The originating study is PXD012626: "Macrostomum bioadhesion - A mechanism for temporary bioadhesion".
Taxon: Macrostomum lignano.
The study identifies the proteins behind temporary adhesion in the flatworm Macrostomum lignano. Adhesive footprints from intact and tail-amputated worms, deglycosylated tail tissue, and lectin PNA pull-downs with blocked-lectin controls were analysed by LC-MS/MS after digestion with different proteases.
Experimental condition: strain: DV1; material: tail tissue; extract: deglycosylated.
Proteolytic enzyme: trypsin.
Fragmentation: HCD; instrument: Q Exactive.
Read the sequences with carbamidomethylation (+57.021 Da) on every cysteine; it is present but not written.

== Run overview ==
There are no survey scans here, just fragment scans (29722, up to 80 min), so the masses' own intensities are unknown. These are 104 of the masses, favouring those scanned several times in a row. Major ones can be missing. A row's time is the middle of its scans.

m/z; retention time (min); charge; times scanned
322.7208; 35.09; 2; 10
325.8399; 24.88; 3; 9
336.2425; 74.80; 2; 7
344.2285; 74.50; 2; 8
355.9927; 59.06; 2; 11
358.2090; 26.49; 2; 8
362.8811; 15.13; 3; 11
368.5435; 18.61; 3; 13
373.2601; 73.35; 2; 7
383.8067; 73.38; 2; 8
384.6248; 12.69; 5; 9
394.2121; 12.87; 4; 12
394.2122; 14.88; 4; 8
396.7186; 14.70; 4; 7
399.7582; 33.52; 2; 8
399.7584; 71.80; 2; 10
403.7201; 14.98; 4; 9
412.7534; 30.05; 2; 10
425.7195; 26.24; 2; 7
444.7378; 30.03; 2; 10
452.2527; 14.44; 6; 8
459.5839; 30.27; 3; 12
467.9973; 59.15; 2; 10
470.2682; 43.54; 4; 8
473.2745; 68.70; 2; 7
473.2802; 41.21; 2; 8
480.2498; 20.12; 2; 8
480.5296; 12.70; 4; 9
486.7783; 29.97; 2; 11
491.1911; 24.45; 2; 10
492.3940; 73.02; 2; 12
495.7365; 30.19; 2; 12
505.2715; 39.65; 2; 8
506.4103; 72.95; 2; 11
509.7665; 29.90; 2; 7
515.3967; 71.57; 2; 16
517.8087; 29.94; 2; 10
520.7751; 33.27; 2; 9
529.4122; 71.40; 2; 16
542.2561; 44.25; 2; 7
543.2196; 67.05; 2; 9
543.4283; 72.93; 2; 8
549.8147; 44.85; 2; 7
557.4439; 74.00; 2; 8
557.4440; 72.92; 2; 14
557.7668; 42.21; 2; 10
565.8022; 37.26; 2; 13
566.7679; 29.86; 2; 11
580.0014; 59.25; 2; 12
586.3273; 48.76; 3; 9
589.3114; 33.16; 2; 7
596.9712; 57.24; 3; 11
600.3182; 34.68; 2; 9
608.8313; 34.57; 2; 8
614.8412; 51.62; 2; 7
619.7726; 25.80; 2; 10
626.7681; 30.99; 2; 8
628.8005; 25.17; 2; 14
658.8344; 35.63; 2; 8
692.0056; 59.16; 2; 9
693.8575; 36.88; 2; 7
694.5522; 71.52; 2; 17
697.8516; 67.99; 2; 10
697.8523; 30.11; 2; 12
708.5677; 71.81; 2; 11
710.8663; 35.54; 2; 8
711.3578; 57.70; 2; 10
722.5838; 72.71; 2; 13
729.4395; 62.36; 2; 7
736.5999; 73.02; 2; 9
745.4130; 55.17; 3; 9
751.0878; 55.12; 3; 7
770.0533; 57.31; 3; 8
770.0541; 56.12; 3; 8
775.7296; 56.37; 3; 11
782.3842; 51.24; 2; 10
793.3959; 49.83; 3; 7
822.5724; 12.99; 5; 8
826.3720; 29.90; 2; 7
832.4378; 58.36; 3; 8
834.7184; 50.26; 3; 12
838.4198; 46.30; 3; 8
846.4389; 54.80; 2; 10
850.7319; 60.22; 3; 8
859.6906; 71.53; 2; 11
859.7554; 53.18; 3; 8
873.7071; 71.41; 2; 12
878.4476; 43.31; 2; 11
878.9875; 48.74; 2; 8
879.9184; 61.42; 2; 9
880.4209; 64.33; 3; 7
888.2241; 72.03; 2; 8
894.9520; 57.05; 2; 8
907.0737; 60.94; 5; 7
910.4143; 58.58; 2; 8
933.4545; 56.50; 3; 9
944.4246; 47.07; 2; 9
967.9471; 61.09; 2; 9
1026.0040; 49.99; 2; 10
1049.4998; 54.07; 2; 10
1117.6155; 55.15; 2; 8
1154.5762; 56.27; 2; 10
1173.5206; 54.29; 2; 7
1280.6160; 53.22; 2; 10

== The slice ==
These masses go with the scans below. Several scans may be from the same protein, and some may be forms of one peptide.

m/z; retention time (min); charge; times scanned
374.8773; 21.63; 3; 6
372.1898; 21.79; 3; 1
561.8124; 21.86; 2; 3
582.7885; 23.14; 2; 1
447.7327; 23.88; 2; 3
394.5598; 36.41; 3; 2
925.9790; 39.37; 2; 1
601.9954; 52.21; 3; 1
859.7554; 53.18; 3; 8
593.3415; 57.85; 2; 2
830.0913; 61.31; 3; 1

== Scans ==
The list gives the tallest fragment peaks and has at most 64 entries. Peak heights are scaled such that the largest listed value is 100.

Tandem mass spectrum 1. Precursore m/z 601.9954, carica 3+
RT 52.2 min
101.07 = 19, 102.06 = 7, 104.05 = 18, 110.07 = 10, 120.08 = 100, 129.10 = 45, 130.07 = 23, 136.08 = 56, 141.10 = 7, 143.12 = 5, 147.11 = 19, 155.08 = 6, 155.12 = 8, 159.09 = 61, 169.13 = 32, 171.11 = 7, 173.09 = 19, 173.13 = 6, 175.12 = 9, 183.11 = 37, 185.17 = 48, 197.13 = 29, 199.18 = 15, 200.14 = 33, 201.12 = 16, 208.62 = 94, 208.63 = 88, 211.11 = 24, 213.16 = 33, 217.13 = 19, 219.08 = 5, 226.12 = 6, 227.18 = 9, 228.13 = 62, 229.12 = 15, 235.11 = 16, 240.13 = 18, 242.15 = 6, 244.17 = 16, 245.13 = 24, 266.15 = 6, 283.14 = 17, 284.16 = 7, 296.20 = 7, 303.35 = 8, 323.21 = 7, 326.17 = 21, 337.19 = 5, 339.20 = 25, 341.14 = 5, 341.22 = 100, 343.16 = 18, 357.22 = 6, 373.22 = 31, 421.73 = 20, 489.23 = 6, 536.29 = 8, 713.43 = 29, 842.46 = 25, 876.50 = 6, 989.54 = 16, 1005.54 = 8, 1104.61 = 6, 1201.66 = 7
Proposed sequence: INIDFPVEYPFKPPK
Estimated probability: 99%
Source protein: E2 ubiquitin-conjugating enzyme (A0A1I8H8E7)
Marked peaks:
- 102.06: immonium E
- 120.08: immonium F
- 129.10: y1-H2O
- 136.08: immonium Y
- 147.11: y1
- 171.11: y3++
- 200.14: a2
- 211.11: b2-NH3
- 228.13: b2
- 244.17: y2
- 323.21: b3-H2O
- 326.17: internal PVE
- 341.22: b3
- 343.16: internal NID
- 357.22: y6++
- 373.22: internal PFK
- 489.23: internal PVEY
- 536.29: internal YPFK
- 713.43: y6
- 876.50: y7
- 1005.54: y8
- 1104.61: y9
- 1201.66: y10

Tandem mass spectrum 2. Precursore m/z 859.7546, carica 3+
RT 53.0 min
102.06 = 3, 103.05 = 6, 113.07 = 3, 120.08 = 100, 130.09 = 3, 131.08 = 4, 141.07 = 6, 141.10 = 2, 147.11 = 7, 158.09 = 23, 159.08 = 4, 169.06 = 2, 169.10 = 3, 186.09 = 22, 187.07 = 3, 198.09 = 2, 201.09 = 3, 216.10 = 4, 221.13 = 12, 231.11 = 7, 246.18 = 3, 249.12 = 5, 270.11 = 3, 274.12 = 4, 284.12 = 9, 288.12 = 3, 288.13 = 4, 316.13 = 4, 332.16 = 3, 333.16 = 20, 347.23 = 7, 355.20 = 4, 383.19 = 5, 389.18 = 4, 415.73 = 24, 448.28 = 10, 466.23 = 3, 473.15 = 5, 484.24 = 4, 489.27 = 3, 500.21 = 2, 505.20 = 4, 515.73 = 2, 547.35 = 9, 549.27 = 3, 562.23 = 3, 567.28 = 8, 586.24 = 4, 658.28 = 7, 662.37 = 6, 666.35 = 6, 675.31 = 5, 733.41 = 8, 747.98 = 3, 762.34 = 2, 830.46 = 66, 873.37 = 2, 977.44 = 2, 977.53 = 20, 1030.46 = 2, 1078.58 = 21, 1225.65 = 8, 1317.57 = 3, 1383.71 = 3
Proposed sequence: unassigned

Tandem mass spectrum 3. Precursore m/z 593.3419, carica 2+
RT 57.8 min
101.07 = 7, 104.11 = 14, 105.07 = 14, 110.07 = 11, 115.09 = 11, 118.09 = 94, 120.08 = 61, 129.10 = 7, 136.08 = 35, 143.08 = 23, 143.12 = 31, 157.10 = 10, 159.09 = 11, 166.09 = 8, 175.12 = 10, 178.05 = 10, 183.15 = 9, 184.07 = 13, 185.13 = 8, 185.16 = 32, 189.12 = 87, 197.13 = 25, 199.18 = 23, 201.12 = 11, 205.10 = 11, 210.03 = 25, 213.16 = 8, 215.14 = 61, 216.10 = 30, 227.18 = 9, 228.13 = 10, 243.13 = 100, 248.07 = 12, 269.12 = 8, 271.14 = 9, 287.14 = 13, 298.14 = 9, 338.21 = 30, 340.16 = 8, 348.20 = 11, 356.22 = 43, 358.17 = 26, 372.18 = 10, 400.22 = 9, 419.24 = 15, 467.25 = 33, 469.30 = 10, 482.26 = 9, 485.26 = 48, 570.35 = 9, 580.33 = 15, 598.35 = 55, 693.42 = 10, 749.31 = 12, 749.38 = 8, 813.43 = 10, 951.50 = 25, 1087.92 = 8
Proposed sequence: ELIEIISGAAAV
Estimated probability: 90%
Source protein: Uncharacterized protein (BOX15_Mlig007242g1, A0A267GDQ4)
Marked peaks:
- 115.09: internal AA-CO
- 118.09: y1
- 143.08: internal AA
- 189.12: y2
- 199.18: internal LI-CO
- 201.12: internal IS
- 215.14: a2
- 216.10: internal SGA
- 227.18: internal LI
- 243.13: b2
- 271.14: internal GAAA
- 287.14: internal SGAA
- 338.21: b3-H2O
- 356.22: b3
- 467.25: b4-H2O
- 469.30: internal LIEI
- 485.26: b4
- 570.35: a5
- 580.33: b5-H2O
- 598.35: b5
- 693.42: b6-H2O

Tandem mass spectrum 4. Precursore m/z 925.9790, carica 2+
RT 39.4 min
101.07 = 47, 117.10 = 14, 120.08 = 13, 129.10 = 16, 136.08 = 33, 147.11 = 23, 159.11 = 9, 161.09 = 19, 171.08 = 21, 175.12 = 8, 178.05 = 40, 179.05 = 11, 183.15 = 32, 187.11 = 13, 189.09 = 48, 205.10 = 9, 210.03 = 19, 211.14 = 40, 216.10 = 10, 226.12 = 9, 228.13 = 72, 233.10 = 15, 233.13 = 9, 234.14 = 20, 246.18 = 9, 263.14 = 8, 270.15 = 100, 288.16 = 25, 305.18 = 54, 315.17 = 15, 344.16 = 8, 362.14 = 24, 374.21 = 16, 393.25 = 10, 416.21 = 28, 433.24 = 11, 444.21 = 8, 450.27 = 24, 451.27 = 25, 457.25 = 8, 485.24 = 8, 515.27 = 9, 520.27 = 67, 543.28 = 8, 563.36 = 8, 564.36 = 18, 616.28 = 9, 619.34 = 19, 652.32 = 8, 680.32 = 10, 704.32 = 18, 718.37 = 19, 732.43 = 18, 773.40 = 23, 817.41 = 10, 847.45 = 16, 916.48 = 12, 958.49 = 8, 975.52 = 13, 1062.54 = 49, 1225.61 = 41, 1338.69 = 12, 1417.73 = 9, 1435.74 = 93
Proposed sequence: TSVQPLYSQDLVSQASK
Estimated probability: 99%
Source protein: Uncharacterized protein (BOX15_Mlig007242g1, A0A267GDQ4)
Marked peaks:
- 101.07: immonium Q
- 129.10: y1-H2O
- 136.08: immonium Y
- 147.11: y1
- 159.11: internal SV-CO
- 161.09: a2
- 171.08: b2-H2O
- 183.15: internal PL-CO
- 187.11: internal SV
- 189.09: b2
- 211.14: internal PL
- 216.10: internal SQ
- 226.12: internal QP
- 228.13: internal VQ
- 234.14: y2
- 270.15: b3-H2O
- 288.16: b3
- 305.18: y3
- 315.17: internal SVQ
- 374.21: internal PLY
- 416.21: b4
- 433.24: y4
- 444.21: internal SQDL
- 520.27: y5
- 619.34: y6
- 704.32: internal PLYSQD
- 718.37: y13++
- 732.43: y7
- 773.40: y14-H2O++
- 847.45: y8
- 958.49: y9-NH3
- 975.52: y9
- 1062.54: y10
- 1225.61: y11
- 1338.69: y12
- 1417.73: y13-H2O
- 1435.74: y13

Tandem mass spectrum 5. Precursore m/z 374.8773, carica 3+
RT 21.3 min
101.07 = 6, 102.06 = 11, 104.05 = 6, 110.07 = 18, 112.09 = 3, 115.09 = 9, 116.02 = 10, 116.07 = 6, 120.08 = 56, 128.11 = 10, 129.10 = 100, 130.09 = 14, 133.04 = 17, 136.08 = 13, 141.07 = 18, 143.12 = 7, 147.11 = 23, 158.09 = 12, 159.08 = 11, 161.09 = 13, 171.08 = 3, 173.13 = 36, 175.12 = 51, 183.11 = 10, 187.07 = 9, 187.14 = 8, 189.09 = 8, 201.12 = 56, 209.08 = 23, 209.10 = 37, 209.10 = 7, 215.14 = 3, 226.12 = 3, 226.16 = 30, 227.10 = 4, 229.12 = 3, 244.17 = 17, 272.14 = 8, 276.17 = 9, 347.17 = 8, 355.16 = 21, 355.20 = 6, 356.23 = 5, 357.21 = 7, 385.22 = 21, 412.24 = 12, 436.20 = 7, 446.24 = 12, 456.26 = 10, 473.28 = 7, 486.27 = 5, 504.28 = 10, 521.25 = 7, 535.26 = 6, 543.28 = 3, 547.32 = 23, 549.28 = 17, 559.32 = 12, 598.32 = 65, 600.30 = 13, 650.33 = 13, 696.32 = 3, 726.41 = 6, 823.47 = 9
Proposed sequence: ADIPKPEQPK
Estimated probability: 99%
Source protein: Uncharacterized protein (BOX15_Mlig007242g1, A0A267GDQ4)
Marked peaks:
- 101.07: immonium Q
- 102.06: immonium E
- 129.10: y1-H2O
- 130.09: y1-NH3
- 147.11: y1
- 159.08: a2
- 187.07: b2
- 226.16: y2-H2O
- 244.17: y2
- 355.20: y3-NH3
- 412.24: y7++
- 598.32: y5
- 726.41: y6
- 823.47: y7

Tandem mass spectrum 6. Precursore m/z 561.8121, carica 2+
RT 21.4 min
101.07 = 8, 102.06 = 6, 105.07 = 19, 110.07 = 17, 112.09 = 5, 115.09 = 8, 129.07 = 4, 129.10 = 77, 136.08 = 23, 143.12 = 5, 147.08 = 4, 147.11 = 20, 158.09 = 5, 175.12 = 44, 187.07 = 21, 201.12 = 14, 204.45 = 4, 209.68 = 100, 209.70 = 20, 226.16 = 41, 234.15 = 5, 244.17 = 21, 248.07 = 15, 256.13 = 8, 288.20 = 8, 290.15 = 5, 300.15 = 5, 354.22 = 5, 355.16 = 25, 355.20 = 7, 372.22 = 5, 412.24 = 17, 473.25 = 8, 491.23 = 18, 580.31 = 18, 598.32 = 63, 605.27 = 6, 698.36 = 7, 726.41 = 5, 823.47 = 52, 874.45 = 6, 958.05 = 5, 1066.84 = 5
Same neutral mass as scan 5, at another charge and at about the same time. The peaks in common include that scan's b2, y1, y2, y5, y6, y7 and y7++.
Proposed sequence: ADIPKPEQPK
Estimated probability: 99%
Source protein: Uncharacterized protein (BOX15_Mlig007242g1, A0A267GDQ4)
Marked peaks:
- 101.07: immonium Q
- 102.06: immonium E
- 129.10: y1-H2O
- 147.11: y1
- 187.07: b2
- 226.16: y2-H2O
- 244.17: y2
- 300.15: b3
- 354.22: y3-H2O
- 355.16: internal PEQ
- 355.20: y3-NH3
- 372.22: y3
- 412.24: y7++
- 580.31: y5-H2O
- 598.32: y5
- 726.41: y6
- 823.47: y7

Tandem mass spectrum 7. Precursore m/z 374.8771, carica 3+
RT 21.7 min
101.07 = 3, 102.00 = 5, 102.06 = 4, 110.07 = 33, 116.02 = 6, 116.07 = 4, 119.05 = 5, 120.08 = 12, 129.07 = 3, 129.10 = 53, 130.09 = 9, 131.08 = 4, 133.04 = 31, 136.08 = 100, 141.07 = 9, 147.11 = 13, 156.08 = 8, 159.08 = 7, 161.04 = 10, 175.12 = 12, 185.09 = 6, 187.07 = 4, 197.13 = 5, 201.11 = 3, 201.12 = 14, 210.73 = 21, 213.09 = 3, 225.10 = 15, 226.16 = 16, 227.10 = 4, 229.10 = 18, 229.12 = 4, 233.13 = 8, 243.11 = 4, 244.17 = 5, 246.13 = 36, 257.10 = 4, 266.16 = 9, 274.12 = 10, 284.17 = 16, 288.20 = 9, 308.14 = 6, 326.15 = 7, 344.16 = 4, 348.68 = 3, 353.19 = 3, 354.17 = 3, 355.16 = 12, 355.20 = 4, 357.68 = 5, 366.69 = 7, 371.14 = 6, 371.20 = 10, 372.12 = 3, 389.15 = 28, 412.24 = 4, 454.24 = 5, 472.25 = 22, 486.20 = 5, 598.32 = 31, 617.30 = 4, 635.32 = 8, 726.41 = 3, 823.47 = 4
Same neutral mass as scan 6, at another charge and at about the same time. The peaks in common include that scan's b2, y1, y2, y5, y6, y7 and y7++.
Proposed sequence: ADIPKPEQPK
Estimated probability: 90%
Source protein: Uncharacterized protein (BOX15_Mlig007242g1, A0A267GDQ4)
Marked peaks:
- 101.07: immonium Q
- 102.06: immonium E
- 129.10: y1-H2O
- 130.09: y1-NH3
- 147.11: y1
- 159.08: a2
- 187.07: b2
- 226.16: y2-H2O
- 244.17: y2
- 355.20: y3-NH3
- 412.24: y7++
- 598.32: y5
- 726.41: y6
- 823.47: y7

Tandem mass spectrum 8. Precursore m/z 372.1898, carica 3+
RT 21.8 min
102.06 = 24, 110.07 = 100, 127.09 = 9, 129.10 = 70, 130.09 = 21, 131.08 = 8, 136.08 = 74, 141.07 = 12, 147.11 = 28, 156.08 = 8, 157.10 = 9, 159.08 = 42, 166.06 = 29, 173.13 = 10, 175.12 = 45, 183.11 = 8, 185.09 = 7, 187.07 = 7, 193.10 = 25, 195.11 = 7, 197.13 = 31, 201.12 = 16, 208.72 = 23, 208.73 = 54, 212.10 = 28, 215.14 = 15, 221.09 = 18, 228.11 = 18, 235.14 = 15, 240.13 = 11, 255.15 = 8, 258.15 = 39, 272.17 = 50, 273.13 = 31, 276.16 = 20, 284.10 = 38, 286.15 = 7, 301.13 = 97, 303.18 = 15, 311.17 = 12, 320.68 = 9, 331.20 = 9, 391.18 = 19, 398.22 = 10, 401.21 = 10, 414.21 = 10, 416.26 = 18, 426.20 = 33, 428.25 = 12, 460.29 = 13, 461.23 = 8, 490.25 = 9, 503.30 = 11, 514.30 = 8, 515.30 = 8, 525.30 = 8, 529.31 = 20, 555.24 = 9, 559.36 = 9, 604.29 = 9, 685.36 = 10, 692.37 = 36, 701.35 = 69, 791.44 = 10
Proposed sequence: IYHPNVDEK
Estimated probability: 99%
Source protein: E2 ubiquitin-conjugating enzyme (A0A1I8H8E7)
Marked peaks:
- 102.06: immonium E
- 110.07: immonium H
- 129.10: y1-H2O
- 130.09: y1-NH3
- 136.08: immonium Y
- 147.11: y1
- 258.15: y2-H2O
- 276.16: y2
- 311.17: internal PNV
- 391.18: y3
- 414.21: b3
- 426.20: internal PNVD
- 490.25: y4
- 555.24: internal PNVDE
- 604.29: y5
- 701.35: y6

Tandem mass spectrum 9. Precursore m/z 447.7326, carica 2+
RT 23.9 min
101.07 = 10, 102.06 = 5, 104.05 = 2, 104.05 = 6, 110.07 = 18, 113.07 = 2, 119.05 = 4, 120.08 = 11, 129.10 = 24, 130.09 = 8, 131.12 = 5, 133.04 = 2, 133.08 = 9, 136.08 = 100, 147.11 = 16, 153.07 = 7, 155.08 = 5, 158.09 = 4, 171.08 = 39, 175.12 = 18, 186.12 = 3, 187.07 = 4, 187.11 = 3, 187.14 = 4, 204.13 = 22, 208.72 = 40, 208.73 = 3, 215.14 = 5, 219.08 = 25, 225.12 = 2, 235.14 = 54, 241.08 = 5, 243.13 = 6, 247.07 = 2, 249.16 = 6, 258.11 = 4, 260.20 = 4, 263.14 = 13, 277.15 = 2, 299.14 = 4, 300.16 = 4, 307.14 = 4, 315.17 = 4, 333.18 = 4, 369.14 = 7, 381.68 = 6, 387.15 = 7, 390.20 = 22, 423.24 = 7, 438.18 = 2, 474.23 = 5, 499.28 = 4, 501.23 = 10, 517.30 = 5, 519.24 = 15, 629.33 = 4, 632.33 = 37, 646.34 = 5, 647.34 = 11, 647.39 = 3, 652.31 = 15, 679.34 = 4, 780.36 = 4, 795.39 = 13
Proposed sequence: VYLEGEGK
Estimated probability: 99%
Source protein: Uncharacterized protein (BOX15_Mlig007242g1, A0A267GDQ4)
Marked peaks:
- 102.06: immonium E
- 129.10: y1-H2O
- 130.09: y1-NH3
- 136.08: immonium Y
- 147.11: y1
- 186.12: y2-H2O
- 187.07: internal EG
- 187.11: y2-NH3
- 204.13: y2
- 215.14: internal LE-CO
- 225.12: internal LE-H2O
- 235.14: a2
- 243.13: internal LE
- 249.16: internal YL-CO
- 263.14: b2
- 277.15: internal YL
- 300.16: internal LEG
- 315.17: y3-H2O
- 333.18: y3
- 390.20: y4
- 501.23: y5-H2O
- 519.24: y5
- 632.33: y6
- 795.39: y7

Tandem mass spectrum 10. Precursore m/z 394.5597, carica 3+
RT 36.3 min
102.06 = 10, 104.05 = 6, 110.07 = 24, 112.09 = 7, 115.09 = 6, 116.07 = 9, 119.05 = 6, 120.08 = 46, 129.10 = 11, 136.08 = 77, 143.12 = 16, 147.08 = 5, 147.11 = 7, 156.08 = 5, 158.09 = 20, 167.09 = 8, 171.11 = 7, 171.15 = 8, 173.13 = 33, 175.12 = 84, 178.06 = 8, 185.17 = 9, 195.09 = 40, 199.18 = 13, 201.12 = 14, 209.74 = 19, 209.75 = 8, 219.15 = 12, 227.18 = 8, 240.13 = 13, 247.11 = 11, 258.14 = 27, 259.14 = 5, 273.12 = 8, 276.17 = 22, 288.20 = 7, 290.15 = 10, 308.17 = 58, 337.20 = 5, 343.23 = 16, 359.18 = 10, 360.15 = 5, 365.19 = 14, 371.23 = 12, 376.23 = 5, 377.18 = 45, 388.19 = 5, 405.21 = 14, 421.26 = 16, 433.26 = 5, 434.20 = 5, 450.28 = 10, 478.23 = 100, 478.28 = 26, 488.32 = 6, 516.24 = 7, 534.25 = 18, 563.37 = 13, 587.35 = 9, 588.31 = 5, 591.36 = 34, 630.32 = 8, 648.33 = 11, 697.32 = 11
Proposed sequence: GHLLLGITSDR
Estimated probability: 99%
Source protein: Uncharacterized protein (BOX15_Mlig007242g1, A0A267GDQ4)
Marked peaks:
- 110.07: immonium H
- 112.09: immonium R-NH3
- 143.12: internal LG-CO
- 158.09: y1-NH3
- 167.09: a2
- 171.11: internal LG
- 175.12: y1
- 195.09: b2
- 199.18: internal LL-CO
- 227.18: internal LL
- 273.12: y2-NH3
- 290.15: y2
- 308.17: b3
- 360.15: y3-NH3
- 377.18: y3
- 421.26: b4
- 478.23: y4
- 563.37: a6
- 591.36: b6
- 630.32: y6-H2O
- 648.33: y6

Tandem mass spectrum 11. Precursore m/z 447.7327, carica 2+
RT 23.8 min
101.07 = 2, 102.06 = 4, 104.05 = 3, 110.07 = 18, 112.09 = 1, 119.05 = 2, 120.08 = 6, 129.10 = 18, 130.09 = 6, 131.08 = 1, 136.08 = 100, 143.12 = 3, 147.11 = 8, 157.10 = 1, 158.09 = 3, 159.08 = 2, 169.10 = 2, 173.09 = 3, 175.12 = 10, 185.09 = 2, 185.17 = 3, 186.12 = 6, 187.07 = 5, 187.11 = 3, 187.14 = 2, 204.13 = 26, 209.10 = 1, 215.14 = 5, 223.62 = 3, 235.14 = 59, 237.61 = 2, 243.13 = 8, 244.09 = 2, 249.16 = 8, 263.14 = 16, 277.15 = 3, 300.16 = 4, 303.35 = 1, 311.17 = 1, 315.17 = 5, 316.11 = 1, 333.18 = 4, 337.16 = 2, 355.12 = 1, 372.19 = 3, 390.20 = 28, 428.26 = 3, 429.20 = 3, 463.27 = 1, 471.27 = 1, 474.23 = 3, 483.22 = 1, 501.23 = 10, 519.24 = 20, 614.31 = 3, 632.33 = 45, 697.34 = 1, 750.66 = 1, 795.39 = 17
Same precursor as scan 9 and at about the same time. Shared peaks include that scan's b2, y1, y2, y3, y4, y5, y6 and y7.
Proposed sequence: VYLEGEGK
Estimated probability: 99%
Source protein: Uncharacterized protein (BOX15_Mlig007242g1, A0A267GDQ4)
Marked peaks:
- 102.06: immonium E
- 129.10: y1-H2O
- 130.09: y1-NH3
- 136.08: immonium Y
- 147.11: y1
- 159.08: internal EG-CO
- 186.12: y2-H2O
- 187.07: internal EG
- 187.11: y2-NH3
- 204.13: y2
- 215.14: internal LE-CO
- 235.14: a2
- 243.13: internal LE
- 244.09: internal GEG
- 249.16: internal YL-CO
- 263.14: b2
- 277.15: internal YL
- 300.16: internal LEG
- 315.17: y3-H2O
- 316.11: internal EGE
- 333.18: y3
- 372.19: y4-H2O
- 390.20: y4
- 429.20: internal LEGE
- 501.23: y5-H2O
- 519.24: y5
- 614.31: y6-H2O
- 632.33: y6
- 795.39: y7

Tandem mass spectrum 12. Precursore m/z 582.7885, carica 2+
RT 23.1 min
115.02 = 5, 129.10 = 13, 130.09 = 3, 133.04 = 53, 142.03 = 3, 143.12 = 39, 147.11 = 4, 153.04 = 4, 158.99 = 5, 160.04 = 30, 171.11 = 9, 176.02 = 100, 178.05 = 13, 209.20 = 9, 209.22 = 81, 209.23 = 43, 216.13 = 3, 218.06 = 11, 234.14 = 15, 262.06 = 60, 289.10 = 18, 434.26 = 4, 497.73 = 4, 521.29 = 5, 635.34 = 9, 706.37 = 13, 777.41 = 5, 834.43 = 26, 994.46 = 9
Proposed sequence: GLCGAANSSISK
Estimated probability: 99%
Source protein: Uncharacterized protein (BOX15_Mlig007242g1, A0A267GDQ4)
Marked peaks:
- 129.10: y1-H2O
- 130.09: y1-NH3
- 133.04: immonium C(cam)
- 143.12: a2
- 147.11: y1
- 171.11: b2
- 216.13: y2-H2O
- 234.14: y2
- 289.10: internal CGA
- 434.26: y4
- 497.73: y10++
- 521.29: y5
- 635.34: y6
- 706.37: y7
- 777.41: y8
- 834.43: y9
- 994.46: y10

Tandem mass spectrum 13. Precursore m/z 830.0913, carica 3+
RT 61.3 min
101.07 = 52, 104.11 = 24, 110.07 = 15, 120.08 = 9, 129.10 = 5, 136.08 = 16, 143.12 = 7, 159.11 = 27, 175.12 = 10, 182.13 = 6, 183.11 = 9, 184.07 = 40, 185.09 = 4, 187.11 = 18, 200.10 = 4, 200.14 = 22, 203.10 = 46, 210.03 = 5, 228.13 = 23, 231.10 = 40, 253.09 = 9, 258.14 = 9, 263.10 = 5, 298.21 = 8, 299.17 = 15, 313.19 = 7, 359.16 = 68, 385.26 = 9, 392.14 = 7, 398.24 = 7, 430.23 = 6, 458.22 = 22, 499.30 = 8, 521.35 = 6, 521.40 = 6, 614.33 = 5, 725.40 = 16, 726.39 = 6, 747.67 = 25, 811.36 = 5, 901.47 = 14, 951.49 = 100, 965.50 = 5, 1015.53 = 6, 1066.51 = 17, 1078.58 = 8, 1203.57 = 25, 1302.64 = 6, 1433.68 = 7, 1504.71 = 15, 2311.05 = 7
Proposed sequence: TEQVVQ[Deamidated]ALIAMVHDPEPENPLR picked at isotope +1
Estimated probability: 80%
Competing matches: TEQVVQALIAMVHDPEPENPLR picked at isotope +2 - 5%
A deamidated peptide is hard to tell from a heavier isotope of the unmodified one.
Source protein: E2 ubiquitin-conjugating enzyme (A0A1I8H8E7)
Marked peaks for the leading candidate:
- 101.07: immonium Q
- 110.07: immonium H
- 175.12: y1
- 200.14: internal QV-CO
- 203.10: a2
- 228.13: internal QV
- 231.10: b2
- 253.09: internal HD
- 298.21: internal ALI
- 359.16: b3
- 385.26: y3
- 430.23: a4
- 458.22: b4
- 499.30: y4
- 725.40: y6
- 901.47: y16++
- 951.49: y8
- 1015.53: y18++
- 1066.51: y9
- 1203.57: y10
- 1302.64: y11
- 1433.68: y12
- 1504.71: y13

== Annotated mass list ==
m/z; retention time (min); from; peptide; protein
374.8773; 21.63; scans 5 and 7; ADIPKPEQPK; Uncharacterized protein (A0A267GDQ4)
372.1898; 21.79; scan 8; IYHPNVDEK; E2 ubiquitin-conjugating enzyme (A0A1I8H8E7)
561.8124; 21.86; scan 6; ADIPKPEQPK; Uncharacterized protein (A0A267GDQ4)
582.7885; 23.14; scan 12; GLCGAANSSISK; Uncharacterized protein (A0A267GDQ4)
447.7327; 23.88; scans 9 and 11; VYLEGEGK; Uncharacterized protein (A0A267GDQ4)
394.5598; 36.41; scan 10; GHLLLGITSDR; Uncharacterized protein (A0A267GDQ4)
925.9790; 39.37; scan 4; TSVQPLYSQDLVSQASK; Uncharacterized protein (A0A267GDQ4)
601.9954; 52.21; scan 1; INIDFPVEYPFKPPK; E2 ubiquitin-conjugating enzyme (A0A1I8H8E7)
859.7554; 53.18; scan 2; not assigned; -
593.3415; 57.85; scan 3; ELIEIISGAAAV; Uncharacterized protein (A0A267GDQ4)
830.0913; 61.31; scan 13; TEQVVQ[Deamidated]ALIAMVHDPEPENPLR picked at isotope +1 (uncertain); E2 ubiquitin-conjugating enzyme (A0A1I8H8E7)

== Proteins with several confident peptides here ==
- Scans 1, 8 and 13: 3 peptides of E2 ubiquitin-conjugating enzyme (A0A1I8H8E7). These scans cover residues 56-70, 77-85 and 104-125 of its 157 residues.
- Scans 3, 4, 5, 6, 7, 9, 10, 11 and 12: 6 peptides of Uncharacterized protein (BOX15_Mlig007242g1, A0A267GDQ4). These scans cover residues 75-107, 111-118, 192-208 and 280-291 of its 291 residues.